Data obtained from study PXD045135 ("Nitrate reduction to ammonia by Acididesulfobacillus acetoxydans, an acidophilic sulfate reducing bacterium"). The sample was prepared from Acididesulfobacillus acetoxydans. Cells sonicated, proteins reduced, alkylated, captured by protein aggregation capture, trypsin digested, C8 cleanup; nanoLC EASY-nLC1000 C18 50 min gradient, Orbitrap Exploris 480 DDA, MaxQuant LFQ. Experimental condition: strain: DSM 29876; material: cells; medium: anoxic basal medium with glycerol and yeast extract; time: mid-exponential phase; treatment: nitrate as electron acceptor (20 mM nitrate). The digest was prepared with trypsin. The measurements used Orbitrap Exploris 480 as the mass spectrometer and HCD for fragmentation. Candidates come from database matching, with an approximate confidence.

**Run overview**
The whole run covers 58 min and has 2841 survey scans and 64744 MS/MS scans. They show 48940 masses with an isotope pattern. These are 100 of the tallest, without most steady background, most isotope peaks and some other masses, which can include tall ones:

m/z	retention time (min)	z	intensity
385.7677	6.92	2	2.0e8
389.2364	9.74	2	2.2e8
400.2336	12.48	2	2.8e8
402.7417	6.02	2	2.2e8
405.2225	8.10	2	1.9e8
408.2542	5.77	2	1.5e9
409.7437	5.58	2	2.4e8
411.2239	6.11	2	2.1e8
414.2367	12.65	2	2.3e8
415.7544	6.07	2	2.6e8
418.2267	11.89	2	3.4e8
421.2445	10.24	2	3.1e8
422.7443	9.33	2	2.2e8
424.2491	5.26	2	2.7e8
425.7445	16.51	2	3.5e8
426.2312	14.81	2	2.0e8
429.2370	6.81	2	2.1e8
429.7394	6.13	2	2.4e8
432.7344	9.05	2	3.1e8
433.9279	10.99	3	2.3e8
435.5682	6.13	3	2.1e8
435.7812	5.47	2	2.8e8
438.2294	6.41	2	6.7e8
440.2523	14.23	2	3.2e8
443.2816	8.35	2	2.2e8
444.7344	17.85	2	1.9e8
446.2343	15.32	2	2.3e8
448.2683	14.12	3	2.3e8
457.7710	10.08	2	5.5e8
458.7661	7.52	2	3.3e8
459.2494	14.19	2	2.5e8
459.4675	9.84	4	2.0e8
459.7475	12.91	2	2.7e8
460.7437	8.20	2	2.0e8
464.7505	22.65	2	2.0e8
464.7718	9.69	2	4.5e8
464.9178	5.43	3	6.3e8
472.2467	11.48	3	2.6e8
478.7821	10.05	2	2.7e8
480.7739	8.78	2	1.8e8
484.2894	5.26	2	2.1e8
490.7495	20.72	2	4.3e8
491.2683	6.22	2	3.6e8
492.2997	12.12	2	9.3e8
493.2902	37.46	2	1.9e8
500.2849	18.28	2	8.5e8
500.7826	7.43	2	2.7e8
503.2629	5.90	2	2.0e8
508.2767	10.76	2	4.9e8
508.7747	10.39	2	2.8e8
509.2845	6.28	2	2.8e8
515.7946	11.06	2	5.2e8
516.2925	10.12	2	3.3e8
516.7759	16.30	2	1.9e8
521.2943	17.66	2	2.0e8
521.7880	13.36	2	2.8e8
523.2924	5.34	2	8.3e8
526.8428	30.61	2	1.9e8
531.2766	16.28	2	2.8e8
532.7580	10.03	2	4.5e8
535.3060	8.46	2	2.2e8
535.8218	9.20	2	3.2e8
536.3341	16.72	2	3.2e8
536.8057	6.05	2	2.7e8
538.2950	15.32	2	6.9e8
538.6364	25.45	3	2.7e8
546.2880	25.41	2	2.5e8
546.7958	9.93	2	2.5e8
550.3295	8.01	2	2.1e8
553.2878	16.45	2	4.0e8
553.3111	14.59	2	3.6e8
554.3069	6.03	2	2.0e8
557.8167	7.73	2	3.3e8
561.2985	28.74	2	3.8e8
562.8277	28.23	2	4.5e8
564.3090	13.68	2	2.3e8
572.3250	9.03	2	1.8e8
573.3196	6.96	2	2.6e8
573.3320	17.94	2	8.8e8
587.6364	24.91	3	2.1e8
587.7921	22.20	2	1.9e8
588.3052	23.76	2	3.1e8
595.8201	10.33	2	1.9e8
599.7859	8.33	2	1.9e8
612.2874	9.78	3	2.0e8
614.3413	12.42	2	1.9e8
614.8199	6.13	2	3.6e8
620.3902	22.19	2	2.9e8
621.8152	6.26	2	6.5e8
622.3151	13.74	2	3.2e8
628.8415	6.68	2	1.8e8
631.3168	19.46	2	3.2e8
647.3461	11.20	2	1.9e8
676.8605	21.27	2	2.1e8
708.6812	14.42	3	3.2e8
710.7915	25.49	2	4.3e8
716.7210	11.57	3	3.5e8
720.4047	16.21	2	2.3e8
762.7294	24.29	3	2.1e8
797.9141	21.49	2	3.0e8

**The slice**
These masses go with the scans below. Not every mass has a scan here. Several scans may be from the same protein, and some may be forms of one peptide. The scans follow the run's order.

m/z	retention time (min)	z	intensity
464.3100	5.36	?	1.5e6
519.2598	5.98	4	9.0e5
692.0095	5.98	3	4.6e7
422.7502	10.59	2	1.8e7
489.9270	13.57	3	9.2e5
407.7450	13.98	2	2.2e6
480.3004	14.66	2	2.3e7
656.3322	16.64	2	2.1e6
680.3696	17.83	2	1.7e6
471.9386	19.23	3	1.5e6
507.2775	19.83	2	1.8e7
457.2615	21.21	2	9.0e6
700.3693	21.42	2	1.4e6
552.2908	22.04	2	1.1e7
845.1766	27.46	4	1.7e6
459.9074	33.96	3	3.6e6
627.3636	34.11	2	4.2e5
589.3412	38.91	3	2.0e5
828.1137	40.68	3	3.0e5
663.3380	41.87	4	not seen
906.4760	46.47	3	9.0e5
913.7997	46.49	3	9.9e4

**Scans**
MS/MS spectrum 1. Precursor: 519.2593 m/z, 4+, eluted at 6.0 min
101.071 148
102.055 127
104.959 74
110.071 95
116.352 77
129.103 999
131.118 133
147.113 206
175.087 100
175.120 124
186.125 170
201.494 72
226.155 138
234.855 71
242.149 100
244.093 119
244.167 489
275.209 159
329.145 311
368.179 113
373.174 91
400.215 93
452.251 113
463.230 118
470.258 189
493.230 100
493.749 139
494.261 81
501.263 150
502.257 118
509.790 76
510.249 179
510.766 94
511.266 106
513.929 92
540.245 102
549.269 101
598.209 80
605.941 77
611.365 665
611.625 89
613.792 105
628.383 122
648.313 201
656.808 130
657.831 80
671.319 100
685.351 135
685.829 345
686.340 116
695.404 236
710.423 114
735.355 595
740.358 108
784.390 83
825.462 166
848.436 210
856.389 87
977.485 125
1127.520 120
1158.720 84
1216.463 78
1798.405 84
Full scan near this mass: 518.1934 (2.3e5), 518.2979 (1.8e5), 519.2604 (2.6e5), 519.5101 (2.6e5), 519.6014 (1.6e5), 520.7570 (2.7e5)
Top hit: LQERQEQGQEISEEDKK [high]
Protein: Control of competence regulator ComK, YlbF/YmcA (DEACI_2602, A0A8S0WZF5)
Assignments: 101.071 [imm(Q)] | 102.055 [imm(E)] | 129.103 [y1-H2O] | 147.113 [y1] | 242.149 [b2] | 275.209 [y2] | 368.179 [y6^2] | 373.174 [internal EDK] | 501.263 [y4-H2O] | 502.257 [y4-NH3] | 549.269 [b9^2] | 611.625 [y15^3] | 613.792 [b10^2] | 648.313 [y5] | 735.355 [y6] | 784.390 [b6] | 848.436 [y7] | 977.485 [y8]

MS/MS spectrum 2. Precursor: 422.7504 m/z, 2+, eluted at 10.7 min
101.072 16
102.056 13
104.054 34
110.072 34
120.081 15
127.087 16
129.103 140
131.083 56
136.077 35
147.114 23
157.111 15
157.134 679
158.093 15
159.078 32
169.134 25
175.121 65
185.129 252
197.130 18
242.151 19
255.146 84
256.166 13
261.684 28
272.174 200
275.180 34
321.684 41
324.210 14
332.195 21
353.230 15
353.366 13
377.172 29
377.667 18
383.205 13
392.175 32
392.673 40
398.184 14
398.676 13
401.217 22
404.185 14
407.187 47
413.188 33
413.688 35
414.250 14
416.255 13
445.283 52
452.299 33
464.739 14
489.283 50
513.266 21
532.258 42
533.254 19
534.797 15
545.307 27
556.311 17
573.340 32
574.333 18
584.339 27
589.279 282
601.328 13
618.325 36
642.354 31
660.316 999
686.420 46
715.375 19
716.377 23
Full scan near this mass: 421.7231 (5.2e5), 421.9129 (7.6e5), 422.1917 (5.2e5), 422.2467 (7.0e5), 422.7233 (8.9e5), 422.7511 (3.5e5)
Top hit: SALQLGQK [fairly high]
Protein: GDP-6-deoxy-D-mannose reductase (DEACI_0201, A0A8S0Y1K7)
Assignments: 101.072 [imm(Q)] | 129.103 [y1-H2O] | 131.083 [a2] | 147.114 [y1] | 159.078 [b2] | 332.195 [y3] | 445.283 [y4] | 556.311 [y5-NH3] | 573.340 [y5] | 686.420 [y6]
Likely co-fragmented peptide: AIAGMEPR [z=2] - 175.121 [y1] | 185.129 [b2] | 256.166 [b3] | 272.174 [y2] | 401.217 [y3] | 532.258 [y4] | 589.279 [y5] | 660.316 [y6]

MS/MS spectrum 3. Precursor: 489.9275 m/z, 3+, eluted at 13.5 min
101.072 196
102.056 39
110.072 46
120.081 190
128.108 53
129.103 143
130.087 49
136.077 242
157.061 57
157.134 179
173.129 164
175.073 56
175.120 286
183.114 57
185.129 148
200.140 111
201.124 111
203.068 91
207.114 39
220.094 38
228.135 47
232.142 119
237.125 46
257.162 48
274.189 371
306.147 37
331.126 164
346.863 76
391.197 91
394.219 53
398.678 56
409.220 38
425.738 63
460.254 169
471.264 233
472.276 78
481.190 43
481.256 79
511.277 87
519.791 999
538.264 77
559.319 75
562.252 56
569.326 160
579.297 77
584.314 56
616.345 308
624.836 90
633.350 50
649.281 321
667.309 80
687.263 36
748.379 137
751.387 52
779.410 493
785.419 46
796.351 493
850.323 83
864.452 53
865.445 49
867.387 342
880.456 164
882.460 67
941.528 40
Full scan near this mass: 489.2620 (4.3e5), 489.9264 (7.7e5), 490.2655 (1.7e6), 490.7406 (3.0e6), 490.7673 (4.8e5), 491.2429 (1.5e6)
Top hit: SDQVPPEIAEARR [fairly high]
Protein: Ribosomal protein uS12 methylthiotransferase RimO (rimO, A0A8S0X6G2)
Assignments: 101.072 [imm(Q)] | 102.056 [imm(E)] | 175.073 [a2] | 175.120 [y1] | 203.068 [b2] | 331.126 [b3] | 471.264 [y8^2] | 511.277 [y9-NH3^2] | 519.791 [y9^2] | 569.326 [y10^2] | 624.836 [y11-NH3^2] | 633.350 [y11^2] | 941.528 [y8]
Likely co-fragmented peptide: VTYGVGVER [z=2] - 201.124 [b2] | 460.254 [y4] | 559.319 [y5] | 616.345 [y6] | 779.410 [y7] | 880.456 [y8]

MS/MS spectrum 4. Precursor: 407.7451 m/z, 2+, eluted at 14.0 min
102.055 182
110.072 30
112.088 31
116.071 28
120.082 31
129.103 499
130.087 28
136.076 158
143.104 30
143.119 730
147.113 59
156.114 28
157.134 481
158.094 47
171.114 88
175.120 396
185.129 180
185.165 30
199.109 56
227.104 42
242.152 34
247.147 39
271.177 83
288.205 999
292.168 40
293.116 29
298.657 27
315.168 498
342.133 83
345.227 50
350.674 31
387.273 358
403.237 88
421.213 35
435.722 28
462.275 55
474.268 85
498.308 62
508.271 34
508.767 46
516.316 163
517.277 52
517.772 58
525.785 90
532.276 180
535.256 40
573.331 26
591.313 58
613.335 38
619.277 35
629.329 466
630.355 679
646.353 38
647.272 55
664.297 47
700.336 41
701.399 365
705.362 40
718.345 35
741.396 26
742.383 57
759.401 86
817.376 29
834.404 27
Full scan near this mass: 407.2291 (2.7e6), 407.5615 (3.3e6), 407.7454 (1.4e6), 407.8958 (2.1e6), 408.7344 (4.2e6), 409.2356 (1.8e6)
Top hit: IAGVEGIR [high]
Protein: Ribosomal protein uS12 methylthiotransferase RimO (rimO, A0A8S0X6G2)
Assignments: 102.055 [imm(E)] | 112.088 [imm(R-NH3)] | 157.134 [a2] | 158.094 [y1-NH3] | 175.120 [y1] | 185.129 [b2] | 242.152 [b3] | 271.177 [y2-NH3] | 288.205 [y2] | 345.227 [y3] | 474.268 [y4] | 573.331 [y5] | 613.335 [y6-NH3] | 630.355 [y6] | 701.399 [y7]
Likely co-fragmented peptide: GIKYENEVIR [z=3] - 171.114 [b2] | 387.273 [y3] | 462.275 [b4] | 516.316 [y4] | 591.313 [b5] | 705.362 [b6] | 759.401 [y6] | 834.404 [b7]

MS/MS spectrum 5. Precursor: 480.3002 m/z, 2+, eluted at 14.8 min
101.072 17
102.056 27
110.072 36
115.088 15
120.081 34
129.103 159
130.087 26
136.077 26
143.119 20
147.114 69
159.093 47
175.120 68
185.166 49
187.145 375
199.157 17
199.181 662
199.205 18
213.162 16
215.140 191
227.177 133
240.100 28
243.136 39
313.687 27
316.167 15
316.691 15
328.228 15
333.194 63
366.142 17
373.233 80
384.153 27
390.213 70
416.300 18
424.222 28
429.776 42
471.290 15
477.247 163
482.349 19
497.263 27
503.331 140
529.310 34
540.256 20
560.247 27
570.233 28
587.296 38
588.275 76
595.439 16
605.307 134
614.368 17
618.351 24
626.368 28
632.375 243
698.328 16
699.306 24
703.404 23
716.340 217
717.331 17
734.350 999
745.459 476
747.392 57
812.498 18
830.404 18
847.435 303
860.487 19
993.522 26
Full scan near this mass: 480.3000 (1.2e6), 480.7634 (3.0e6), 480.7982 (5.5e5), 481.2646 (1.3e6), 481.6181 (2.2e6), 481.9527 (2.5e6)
Top hit: TLLESIKR [high]
Protein: UPF0229 protein ABC1477 (DEACI_1901, A0A8S0XWT2)
Assignments: 102.056 [imm(E)] | 175.120 [y1] | 187.145 [a2] | 215.140 [b2] | 316.691 [y5^2] | 328.228 [b3] | 373.233 [y6^2] | 416.300 [y3] | 429.776 [y7^2] | 471.290 [precursor-H2O^2] | 503.331 [y4] | 614.368 [y5-H2O] | 632.375 [y5] | 745.459 [y6]
Likely co-fragmented peptide: LIEQSGWK [z=2] - 147.114 [y1] | 227.177 [b2] | 333.194 [y2] | 390.213 [y3] | 477.247 [y4] | 605.307 [y5] | 734.350 [y6] | 847.435 [y7]

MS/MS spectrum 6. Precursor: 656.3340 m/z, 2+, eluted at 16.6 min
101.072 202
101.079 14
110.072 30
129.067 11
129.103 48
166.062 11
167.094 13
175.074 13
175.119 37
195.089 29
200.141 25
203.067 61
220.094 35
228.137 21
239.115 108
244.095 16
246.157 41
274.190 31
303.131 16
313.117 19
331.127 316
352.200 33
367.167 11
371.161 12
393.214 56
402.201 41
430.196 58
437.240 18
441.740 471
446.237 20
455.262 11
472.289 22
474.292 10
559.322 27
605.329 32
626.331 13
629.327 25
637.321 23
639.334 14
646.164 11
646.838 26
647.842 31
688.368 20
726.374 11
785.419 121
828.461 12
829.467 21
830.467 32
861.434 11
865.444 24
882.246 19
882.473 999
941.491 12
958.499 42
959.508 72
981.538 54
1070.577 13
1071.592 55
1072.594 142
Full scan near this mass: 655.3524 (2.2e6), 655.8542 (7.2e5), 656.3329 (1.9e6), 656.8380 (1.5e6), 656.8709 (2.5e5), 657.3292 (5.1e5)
Relative to scan 3, the neutral mass is about 156.11 Da lighter. Shared peaks include scan 3's b2, b3 and y1. Moved by the same mass, divided by the ion's charge: that scan's y8 to 785.419 (y7 here), y8^2 to 393.214 (y7^2 here), y9^2 to 441.740 (y8^2 here).
Top hit: SDQVPPEIAEAR [high]
Protein: Ribosomal protein uS12 methylthiotransferase RimO (rimO, A0A8S0X6G2)
Assignments: 101.072 [imm(Q)] | 175.074 [a2] | 175.119 [y1] | 200.141 [internal QV-CO] | 203.067 [b2] | 228.137 [internal QV] | 244.095 [internal DQ] | 246.157 [y2] | 303.131 [a3] | 313.117 [b3-H2O] | 331.127 [b3] | 393.214 [y7^2] | 402.201 [a4] | 430.196 [b4] | 437.240 [internal PPEI] | 441.740 [y8^2] | 446.237 [y4] | 559.322 [y5] | 637.321 [internal PPEIAE] | 688.368 [y6] | 785.419 [y7] | 865.444 [y8-NH3] | 882.473 [y8] | 981.538 [y9]

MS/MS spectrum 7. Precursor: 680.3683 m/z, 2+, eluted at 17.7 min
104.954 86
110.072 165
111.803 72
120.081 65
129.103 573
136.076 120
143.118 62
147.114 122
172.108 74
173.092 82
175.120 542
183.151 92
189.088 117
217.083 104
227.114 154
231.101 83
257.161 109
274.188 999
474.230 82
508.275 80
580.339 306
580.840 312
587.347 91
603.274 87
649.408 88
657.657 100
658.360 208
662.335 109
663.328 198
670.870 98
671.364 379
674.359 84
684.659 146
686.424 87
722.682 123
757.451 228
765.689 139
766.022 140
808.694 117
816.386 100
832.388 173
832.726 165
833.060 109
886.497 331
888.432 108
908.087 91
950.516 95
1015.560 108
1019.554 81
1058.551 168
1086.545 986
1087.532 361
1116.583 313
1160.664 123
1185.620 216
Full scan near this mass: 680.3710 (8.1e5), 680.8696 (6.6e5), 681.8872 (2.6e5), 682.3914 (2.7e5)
Top hit: SRTEEAVLAEVR [high]
Protein: Ribosomal protein uS12 methylthiotransferase RimO (rimO, A0A8S0X6G2)
Assignments: 175.120 [y1] | 227.114 [b2-NH3] | 257.161 [y2-NH3] | 274.188 [y2] | 474.230 [b4] | 508.275 [y9^2] | 587.347 [y5] | 603.274 [b5] | 671.364 [precursor-H2O^2] | 686.424 [y6] | 757.451 [y7] | 886.497 [y8] | 1015.560 [y9] | 1058.551 [a10] | 1086.545 [b10] | 1116.583 [y10] | 1185.620 [b11]

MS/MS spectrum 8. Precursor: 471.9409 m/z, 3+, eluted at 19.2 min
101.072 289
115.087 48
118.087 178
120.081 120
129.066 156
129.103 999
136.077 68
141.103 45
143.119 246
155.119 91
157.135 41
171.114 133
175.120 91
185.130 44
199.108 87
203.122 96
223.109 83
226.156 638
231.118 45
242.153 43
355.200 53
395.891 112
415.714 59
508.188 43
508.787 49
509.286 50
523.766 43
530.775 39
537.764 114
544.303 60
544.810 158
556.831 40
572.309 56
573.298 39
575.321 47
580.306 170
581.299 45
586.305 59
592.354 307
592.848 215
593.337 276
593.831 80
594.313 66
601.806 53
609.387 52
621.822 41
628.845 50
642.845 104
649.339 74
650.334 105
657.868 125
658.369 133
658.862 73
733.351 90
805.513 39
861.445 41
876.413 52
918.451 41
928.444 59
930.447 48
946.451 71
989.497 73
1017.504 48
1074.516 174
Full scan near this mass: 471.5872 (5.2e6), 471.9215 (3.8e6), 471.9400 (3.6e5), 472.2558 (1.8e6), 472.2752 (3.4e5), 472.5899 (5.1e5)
Top hit: VMALQQEVALRR [medium]
Protein: Ribosomal protein uS12 methylthiotransferase RimO (rimO, A0A8S0X6G2), if the peptide is right
Assignments: 101.072 [imm(Q)] | 175.120 [y1] | 203.122 [a2] | 231.118 [b2] | 556.831 [y9^2] | 592.354 [y10^2] | 657.868 [y11^2] | 658.369 [y11^2 13C]

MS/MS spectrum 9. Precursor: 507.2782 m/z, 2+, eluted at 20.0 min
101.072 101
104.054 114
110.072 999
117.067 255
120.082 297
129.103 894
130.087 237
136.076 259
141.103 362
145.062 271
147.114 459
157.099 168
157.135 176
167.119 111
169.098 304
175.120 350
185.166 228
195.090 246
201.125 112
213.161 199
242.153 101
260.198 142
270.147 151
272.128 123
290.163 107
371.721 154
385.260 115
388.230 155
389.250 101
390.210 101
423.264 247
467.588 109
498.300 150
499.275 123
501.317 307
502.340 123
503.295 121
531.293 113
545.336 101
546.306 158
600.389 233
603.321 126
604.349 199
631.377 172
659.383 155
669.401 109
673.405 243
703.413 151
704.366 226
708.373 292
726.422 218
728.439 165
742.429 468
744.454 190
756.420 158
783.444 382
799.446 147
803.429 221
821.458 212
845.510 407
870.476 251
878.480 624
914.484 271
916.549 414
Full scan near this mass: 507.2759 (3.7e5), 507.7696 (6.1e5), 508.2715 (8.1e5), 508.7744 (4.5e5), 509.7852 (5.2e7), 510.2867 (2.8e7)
Top hit: VGDPQWLAK [fairly high]
Protein: YtxH-like protein (DEACI_0706, A0A8S0XV74)
Assignments: 101.072 [imm(Q)] | 129.103 [a2] | 130.087 [y1-NH3] | 147.114 [y1] | 157.099 [b2] | 201.125 [y2-NH3] | 272.128 [b3] | 371.721 [y6^2] | 742.429 [y6] | 914.484 [y8]
Likely co-fragmented peptide: GSSGGFVYIK [z=2] - 145.062 [b2] | 260.198 [y2] | 423.264 [y3] | 669.401 [y5] | 726.422 [y6] | 783.444 [y7] | 870.476 [y8]

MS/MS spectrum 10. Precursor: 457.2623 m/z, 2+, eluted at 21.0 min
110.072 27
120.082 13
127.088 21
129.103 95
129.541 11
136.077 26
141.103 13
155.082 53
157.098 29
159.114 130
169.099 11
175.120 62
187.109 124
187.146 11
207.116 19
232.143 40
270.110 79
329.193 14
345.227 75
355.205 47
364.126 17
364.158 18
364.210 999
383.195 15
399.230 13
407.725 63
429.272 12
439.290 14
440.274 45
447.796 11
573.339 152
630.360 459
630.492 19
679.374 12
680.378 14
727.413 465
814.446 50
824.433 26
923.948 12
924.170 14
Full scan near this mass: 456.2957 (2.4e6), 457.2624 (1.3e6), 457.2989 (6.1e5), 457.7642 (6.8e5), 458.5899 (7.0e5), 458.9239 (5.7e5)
Top hit: VSPGDILGR [high]
Protein: UPF0229 protein ABC1477 (DEACI_1901, A0A8S0XWT2)
Assignments: 127.088 [internal PG-CO] | 155.082 [internal PG] | 159.114 [a2] | 169.099 [b2-H2O] | 175.120 [y1] | 187.109 [b2] | 232.143 [y2] | 270.110 [internal PGD] | 345.227 [y3] | 355.205 [y7-H2O^2] | 364.210 [y7^2] | 383.195 [internal PGDI] | 407.725 [y8^2] | 573.339 [y5] | 630.360 [y6] | 727.413 [y7] | 814.446 [y8]

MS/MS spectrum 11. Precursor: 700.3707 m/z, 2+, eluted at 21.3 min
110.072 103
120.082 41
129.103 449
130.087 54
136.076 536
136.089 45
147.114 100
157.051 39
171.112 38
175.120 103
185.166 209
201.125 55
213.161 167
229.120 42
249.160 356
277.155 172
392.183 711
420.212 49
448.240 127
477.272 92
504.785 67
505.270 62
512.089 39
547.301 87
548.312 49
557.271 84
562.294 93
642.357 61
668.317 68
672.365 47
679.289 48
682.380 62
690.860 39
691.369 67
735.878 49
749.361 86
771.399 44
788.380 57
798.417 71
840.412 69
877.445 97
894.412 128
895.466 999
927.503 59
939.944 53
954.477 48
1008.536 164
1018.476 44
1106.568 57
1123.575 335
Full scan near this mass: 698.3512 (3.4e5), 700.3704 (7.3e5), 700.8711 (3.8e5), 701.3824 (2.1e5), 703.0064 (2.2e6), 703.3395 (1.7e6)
Top hit: YLDLPLQHASDK [high]
Protein: Ribosomal protein uS12 methylthiotransferase RimO (rimO, A0A8S0X6G2)
Assignments: 110.072 [imm(H)] | 129.103 [y1-H2O] | 130.087 [y1-NH3] | 136.076 [imm(Y)] | 147.114 [y1] | 201.125 [internal LD-CO] | 229.120 [internal LD] | 249.160 [a2] | 277.155 [b2] | 392.183 [b3] | 420.212 [y4] | 448.240 [y8^2] | 477.272 [a4] | 504.785 [y9^2] | 505.270 [b4] | 547.301 [internal PLQHA] | 557.271 [y5] | 562.294 [y10^2] | 691.369 [precursor-H2O^2] | 798.417 [y7] | 895.466 [y8] | 1106.568 [y10-NH3] | 1123.575 [y10]

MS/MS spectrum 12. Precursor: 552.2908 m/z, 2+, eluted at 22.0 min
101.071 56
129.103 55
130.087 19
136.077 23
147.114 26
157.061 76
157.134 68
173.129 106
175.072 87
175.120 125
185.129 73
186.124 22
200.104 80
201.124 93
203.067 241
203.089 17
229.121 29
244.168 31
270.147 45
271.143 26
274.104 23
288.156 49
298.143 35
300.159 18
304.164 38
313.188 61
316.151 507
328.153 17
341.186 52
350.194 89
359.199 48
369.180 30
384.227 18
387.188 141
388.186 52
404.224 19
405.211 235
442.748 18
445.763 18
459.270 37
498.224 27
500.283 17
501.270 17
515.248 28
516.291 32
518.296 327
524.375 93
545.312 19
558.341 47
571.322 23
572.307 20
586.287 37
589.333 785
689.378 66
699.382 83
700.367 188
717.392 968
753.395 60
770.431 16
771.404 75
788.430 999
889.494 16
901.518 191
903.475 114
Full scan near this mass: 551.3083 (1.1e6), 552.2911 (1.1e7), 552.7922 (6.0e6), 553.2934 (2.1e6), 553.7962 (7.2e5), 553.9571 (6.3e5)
Top hit: SDLAQALTER [high]
Protein: YtxH-like protein (DEACI_0706, A0A8S0XV74)
Assignments: 101.071 [imm(Q)] | 157.134 [internal LA-CO] | 175.072 [a2] | 175.120 [y1] | 185.129 [internal LA] | 200.104 [internal AQ] | 201.124 [internal DL-CO] | 203.067 [b2] | 229.121 [internal DL] | 271.143 [internal AQA] | 288.156 [a3] | 298.143 [b3-H2O] | 300.159 [internal DLA] | 304.164 [y2] | 313.188 [internal LAQ] | 316.151 [b3] | 350.194 [y6-H2O^2] | 359.199 [y6^2] | 369.180 [b4-H2O] | 384.227 [internal LAQA] | 387.188 [b4] | 388.186 [y3-NH3] | 405.211 [y3] | 442.748 [y8-NH3^2] | 498.224 [b5-NH3] | 500.283 [y4-H2O] | 501.270 [y4-NH3] | 515.248 [b5] | 518.296 [y4] | 571.322 [y5-H2O] | 572.307 [y5-NH3] | 586.287 [b6] | 589.333 [y5] | 699.382 [y6-H2O] | 700.367 [y6-NH3] | 717.392 [y6] | 771.404 [y7-NH3] | 788.430 [y7] | 901.518 [y8]

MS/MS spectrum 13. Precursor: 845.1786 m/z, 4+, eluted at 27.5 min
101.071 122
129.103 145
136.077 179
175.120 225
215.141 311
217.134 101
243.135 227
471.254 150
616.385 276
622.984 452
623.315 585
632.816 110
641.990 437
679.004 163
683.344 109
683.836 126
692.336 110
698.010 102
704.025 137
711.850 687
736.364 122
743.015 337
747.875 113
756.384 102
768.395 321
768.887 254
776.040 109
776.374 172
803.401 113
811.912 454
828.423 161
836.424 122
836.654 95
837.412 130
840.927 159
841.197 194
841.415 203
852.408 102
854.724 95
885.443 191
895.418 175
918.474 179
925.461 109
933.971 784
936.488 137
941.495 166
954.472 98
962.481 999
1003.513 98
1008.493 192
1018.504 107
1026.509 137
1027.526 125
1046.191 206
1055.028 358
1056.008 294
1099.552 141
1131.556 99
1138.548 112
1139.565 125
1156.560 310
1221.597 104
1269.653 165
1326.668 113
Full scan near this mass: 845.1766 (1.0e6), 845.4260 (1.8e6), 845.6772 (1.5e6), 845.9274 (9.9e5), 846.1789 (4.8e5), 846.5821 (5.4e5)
Top hit: ELIDAGHTVYGLGQGPFSLGTHADNVPQRGDR [high]
Protein: GDP-6-deoxy-D-mannose reductase (DEACI_0201, A0A8S0Y1K7)
Assignments: 101.071 [imm(Q)] | 136.077 [imm(Y)] | 175.120 [y1] | 215.141 [a2] | 243.135 [b2] | 471.254 [b4] | 622.984 [y17^3] | 623.315 [y17^3 13C] | 632.816 [y11^2] | 641.990 [y18^3] | 683.344 [y12^2] | 711.850 [y13^2] | 736.364 [b7] | 747.875 [b15-NH3^2] | 756.384 [b15^2] | 768.395 [y14^2] | 803.401 [y15-NH3^2] | 811.912 [y15^2] | 837.412 [b8] | 840.927 [precursor-NH3^4] | 885.443 [y16^2] | 918.474 [b9-H2O] | 925.461 [y17-NH3^2] | 933.971 [y17^2] | 936.488 [b9] | 941.495 [y8] | 962.481 [y18^2] | 1026.509 [y19^2] | 1055.028 [y20^2] | 1099.552 [b10] | 1131.556 [y22-NH3^2] | 1138.548 [b11-H2O] | 1156.560 [b11] | 1221.597 [y23^2] | 1269.653 [b12] | 1326.668 [b13]

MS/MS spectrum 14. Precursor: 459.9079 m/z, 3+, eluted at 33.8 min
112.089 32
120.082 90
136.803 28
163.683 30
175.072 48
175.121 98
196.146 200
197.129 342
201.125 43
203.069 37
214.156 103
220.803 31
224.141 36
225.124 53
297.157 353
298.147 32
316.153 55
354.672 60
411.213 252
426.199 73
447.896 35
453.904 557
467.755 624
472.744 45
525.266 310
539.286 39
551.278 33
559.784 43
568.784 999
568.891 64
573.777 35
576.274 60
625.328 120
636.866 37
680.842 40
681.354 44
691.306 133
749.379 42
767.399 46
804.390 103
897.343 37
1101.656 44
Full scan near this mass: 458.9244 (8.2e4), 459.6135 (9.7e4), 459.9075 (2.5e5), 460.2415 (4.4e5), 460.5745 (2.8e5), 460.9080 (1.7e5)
Top hit: QLSDILDMMRR [high]
Protein: GDP-6-deoxy-D-mannose reductase (DEACI_0201, A0A8S0Y1K7)
Assignments: 112.089 [imm(R-NH3)] | 175.072 [internal SD-CO] | 175.121 [y1] | 201.125 [internal LS] | 203.069 [internal SD] | 214.156 [a2] | 224.141 [b2-H2O] | 225.124 [b2-NH3] | 297.157 [y4^2] | 316.153 [internal LSD] | 354.672 [y5^2] | 411.213 [y6^2] | 426.199 [b4-H2O] | 453.904 [precursor-H2O^3] | 467.755 [y7^2] | 525.266 [y8^2] | 539.286 [b5-H2O] | 559.784 [y9-H2O^2] | 568.784 [y9^2] | 576.274 [y4-NH3] | 625.328 [y10^2] | 691.306 [y5-NH3] | 767.399 [b7-H2O] | 804.390 [y6-NH3]

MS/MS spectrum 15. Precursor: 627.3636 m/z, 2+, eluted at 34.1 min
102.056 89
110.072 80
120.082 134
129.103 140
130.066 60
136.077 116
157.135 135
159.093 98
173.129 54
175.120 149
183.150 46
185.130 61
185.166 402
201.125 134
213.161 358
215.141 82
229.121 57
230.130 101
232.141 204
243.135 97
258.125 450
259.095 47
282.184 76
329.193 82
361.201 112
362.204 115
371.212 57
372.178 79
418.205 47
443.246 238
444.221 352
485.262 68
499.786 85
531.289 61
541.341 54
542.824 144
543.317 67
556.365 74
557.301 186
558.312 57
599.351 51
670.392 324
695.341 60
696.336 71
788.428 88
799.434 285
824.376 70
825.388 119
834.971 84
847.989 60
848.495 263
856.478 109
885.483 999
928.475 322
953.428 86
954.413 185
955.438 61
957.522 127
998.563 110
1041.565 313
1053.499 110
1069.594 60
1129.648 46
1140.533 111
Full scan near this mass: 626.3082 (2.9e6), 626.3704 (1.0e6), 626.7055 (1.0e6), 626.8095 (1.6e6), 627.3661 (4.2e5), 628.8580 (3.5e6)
Top hit: VLLEELLPDGR [high]
Protein: Ribosomal protein uS12 methylthiotransferase RimO (rimO, A0A8S0X6G2)
Assignments: 102.056 [imm(E)] | 175.120 [y1] | 185.166 [a2] | 213.161 [b2] | 232.141 [y2] | 372.178 [internal LEE] | 444.221 [y4] | 485.262 [internal LLEE] | 557.301 [y5] | 670.392 [y6] | 799.434 [y7] | 928.475 [y8] | 1041.565 [y9]

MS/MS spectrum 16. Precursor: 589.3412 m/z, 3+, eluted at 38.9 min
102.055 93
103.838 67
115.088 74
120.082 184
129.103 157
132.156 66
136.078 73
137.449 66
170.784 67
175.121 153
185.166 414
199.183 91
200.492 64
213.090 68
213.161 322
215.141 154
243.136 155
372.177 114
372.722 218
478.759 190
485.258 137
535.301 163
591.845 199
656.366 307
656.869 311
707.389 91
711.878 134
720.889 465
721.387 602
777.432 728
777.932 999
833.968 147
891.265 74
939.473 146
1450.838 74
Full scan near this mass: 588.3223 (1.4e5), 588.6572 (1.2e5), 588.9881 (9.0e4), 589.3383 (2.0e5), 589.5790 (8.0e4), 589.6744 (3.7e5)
Top hit: VLLEELLPDGRWLGR [high]
Protein: Ribosomal protein uS12 methylthiotransferase RimO (rimO, A0A8S0X6G2)
Assignments: 102.055 [imm(E)] | 175.121 [y1] | 185.166 [a2] | 213.090 [internal PD] | 213.161 [b2] | 215.141 [internal LE-CO] | 243.136 [internal LE] | 372.177 [internal LEE] | 372.722 [y6^2] | 478.759 [y8^2] | 535.301 [y9^2] | 591.845 [y10^2] | 656.366 [y11^2] | 656.869 [y11^2 13C] | 711.878 [y12-H2O^2] | 720.889 [y12^2] | 721.387 [y12^2 13C] | 777.432 [y13^2] | 777.932 [y13^2 13C] | 833.968 [y14^2]

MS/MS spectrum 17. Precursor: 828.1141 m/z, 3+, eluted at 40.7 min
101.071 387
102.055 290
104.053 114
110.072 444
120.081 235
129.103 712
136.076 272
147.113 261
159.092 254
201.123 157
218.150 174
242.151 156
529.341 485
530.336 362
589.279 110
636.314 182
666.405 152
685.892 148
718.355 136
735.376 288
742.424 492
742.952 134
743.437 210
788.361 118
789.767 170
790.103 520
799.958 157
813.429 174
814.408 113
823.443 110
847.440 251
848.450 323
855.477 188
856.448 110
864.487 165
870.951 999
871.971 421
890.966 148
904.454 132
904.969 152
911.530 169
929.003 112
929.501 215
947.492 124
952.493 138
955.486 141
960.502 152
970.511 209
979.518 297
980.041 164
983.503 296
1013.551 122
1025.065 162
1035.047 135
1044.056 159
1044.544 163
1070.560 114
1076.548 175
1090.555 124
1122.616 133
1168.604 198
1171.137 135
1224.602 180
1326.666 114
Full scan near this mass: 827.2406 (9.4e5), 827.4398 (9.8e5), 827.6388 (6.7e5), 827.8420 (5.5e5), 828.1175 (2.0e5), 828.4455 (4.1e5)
Top hit: DLRSDLAQALTERVGDPQWLAK [fairly high]
Protein: YtxH-like protein (DEACI_0706, A0A8S0XV74)
Assignments: 101.071 [imm(Q)] | 102.055 [imm(E)] | 129.103 [y1-H2O] | 147.113 [y1] | 159.092 [imm(W)] | 201.123 [a2] | 218.150 [y2] | 735.376 [b13^2] | 742.424 [y6] | 789.767 [y21^3] | 813.429 [b15^2] | 847.440 [y15-H2O^2] | 856.448 [y15^2] | 870.951 [b16^2] | 952.493 [b9-H2O] | 970.511 [b9] | 983.503 [b18^2] | 1013.551 [y9] | 1076.548 [b19^2] | 1168.604 [b21^2]

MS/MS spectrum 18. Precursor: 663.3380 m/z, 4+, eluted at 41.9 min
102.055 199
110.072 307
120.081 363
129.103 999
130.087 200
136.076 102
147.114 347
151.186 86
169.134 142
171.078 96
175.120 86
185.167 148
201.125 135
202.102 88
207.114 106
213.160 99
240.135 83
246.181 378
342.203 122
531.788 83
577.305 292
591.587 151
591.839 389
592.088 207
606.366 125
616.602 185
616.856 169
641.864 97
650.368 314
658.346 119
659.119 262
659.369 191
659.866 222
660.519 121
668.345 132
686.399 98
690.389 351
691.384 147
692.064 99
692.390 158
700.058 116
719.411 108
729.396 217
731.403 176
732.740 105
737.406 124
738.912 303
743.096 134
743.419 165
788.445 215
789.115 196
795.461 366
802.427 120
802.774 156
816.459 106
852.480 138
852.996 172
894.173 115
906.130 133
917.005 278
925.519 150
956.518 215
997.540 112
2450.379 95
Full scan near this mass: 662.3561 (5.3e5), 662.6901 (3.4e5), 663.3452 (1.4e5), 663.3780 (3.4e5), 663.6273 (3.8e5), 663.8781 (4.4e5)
Top hit: unknown

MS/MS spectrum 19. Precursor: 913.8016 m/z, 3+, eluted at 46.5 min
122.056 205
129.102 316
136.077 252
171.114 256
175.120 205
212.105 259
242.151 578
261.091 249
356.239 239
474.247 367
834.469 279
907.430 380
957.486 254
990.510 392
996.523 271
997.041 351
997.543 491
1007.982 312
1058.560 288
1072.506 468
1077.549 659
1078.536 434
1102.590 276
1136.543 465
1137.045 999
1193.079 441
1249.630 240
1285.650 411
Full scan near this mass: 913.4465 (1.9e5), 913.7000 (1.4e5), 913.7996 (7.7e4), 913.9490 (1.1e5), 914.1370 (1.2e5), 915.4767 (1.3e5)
Top hit: AVALIEETVENNPFISPYLQAQDR with a sodium ion in place of a proton (+21.982 Da); the site is not settled [low]
Protein: Control of competence regulator ComK, YlbF/YmcA (DEACI_2602, A0A8S0WZF5), if the peptide is right
Assignments: 136.077 [imm(Y)] | 171.114 [b2] | 175.120 [y1] | 242.151 [b3] | 907.430 [y15^2] | 990.510 [y8] | 1077.549 [b10] | 1136.543 [y19^2] | 1137.045 [y19^2 13C] | 1193.079 [y20^2] | 1249.630 [y21^2]

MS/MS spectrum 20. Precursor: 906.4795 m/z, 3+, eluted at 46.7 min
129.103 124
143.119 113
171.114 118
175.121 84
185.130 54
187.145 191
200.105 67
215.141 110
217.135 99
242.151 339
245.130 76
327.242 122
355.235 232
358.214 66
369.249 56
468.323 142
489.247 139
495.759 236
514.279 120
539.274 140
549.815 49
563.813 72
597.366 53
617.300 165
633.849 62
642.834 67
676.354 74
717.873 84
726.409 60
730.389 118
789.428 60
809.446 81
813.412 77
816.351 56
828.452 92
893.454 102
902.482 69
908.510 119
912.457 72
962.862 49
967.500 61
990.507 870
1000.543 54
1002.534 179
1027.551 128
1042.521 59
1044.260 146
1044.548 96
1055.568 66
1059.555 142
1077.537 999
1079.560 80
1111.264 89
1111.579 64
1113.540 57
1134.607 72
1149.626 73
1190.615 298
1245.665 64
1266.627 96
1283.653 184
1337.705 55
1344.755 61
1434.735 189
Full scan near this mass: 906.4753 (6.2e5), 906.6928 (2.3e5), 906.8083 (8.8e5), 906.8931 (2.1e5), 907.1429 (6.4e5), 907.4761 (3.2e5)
Top hit: AVALIEETVENNPFISPYLQAQDR [fairly high]
Protein: Control of competence regulator ComK, YlbF/YmcA (DEACI_2602, A0A8S0WZF5)
Assignments: 143.119 [a2] | 171.114 [b2] | 175.121 [y1] | 185.130 [internal AL] | 200.105 [internal QA] | 242.151 [b3] | 245.130 [y4^2] | 327.242 [a4] | 355.235 [b4] | 358.214 [internal PFI] | 468.323 [b5] | 489.247 [y4] | 495.759 [y8^2] | 539.274 [y9^2] | 597.366 [b6] | 617.300 [y5] | 717.873 [y12^2] | 726.409 [b7] | 730.389 [y6] | 809.446 [b8-H2O] | 893.454 [y7] | 908.510 [b9-H2O] | 990.507 [y8] | 1055.568 [b10] | 1077.537 [y9] | 1190.615 [y10] | 1266.627 [b12-NH3] | 1283.653 [b12] | 1337.705 [y11] | 1434.735 [y12]

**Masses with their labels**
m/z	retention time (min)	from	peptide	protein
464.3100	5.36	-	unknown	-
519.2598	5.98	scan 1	LQERQEQGQEISEEDKK	Control of competence regulator ComK, YlbF/YmcA (A0A8S0WZF5)
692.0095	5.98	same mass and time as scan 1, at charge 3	LQERQEQGQEISEEDKK	Control of competence regulator ComK, YlbF/YmcA (A0A8S0WZF5)
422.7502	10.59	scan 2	SALQLGQK	GDP-6-deoxy-D-mannose reductase (A0A8S0Y1K7)
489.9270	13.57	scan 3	SDQVPPEIAEARR	rimO
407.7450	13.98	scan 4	IAGVEGIR	rimO
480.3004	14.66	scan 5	TLLESIKR	UPF0229 protein ABC1477 (A0A8S0XWT2)
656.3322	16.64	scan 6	SDQVPPEIAEAR	rimO
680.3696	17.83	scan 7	SRTEEAVLAEVR	rimO
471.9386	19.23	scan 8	VMALQQEVALRR (uncertain)	rimO, if the peptide is right
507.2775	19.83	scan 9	VGDPQWLAK	YtxH-like protein (A0A8S0XV74)
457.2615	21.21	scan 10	VSPGDILGR	UPF0229 protein ABC1477 (A0A8S0XWT2)
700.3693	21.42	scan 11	YLDLPLQHASDK	rimO
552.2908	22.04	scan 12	SDLAQALTER	YtxH-like protein (A0A8S0XV74)
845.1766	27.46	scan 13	ELIDAGHTVYGLGQGPFSLGTHADNVPQRGDR	GDP-6-deoxy-D-mannose reductase (A0A8S0Y1K7)
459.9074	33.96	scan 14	QLSDILDMMRR	GDP-6-deoxy-D-mannose reductase (A0A8S0Y1K7)
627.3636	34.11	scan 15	VLLEELLPDGR	rimO
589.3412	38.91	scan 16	VLLEELLPDGRWLGR	rimO
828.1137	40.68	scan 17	DLRSDLAQALTERVGDPQWLAK	YtxH-like protein (A0A8S0XV74)
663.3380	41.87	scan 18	unknown	-
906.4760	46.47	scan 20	AVALIEETVENNPFISPYLQAQDR	Control of competence regulator ComK, YlbF/YmcA (A0A8S0WZF5)
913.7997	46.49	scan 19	AVALIEETVENNPFISPYLQAQDR with a sodium ion in place of a proton (+21.982 Da); the site is not settled (only a guess)	Control of competence regulator ComK, YlbF/YmcA (A0A8S0WZF5), if the peptide is right

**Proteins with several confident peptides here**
- Scans 1 and 20: 2 peptides of Control of competence regulator ComK, YlbF/YmcA (DEACI_2602, A0A8S0WZF5). These scans cover residues 55-95 of its 137 residues. Scan 19 may belong here too.
- Scans 2, 13 and 14: 3 peptides of GDP-6-deoxy-D-mannose reductase (DEACI_0201, A0A8S0Y1K7). These scans cover residues 19-50, 233-240 and 324-334 of its 397 residues.
- Scans 3, 4, 6, 7, 11, 15 and 16: 7 peptides of Ribosomal protein uS12 methylthiotransferase RimO (rimO, A0A8S0X6G2). These scans cover residues 174-185, 222-229, 258-269, 347-359 and 384-398 of its 444 residues. Scan 8 may belong here too.
- Scans 5 and 10: 2 peptides of UPF0229 protein ABC1477 (DEACI_1901, A0A8S0XWT2). These scans cover residues 84-92 and 169-176 of its 452 residues.
- Scans 9, 12 and 17: 3 peptides of YtxH-like protein (DEACI_0706, A0A8S0XV74). These scans cover residues 37-58 of its 99 residues.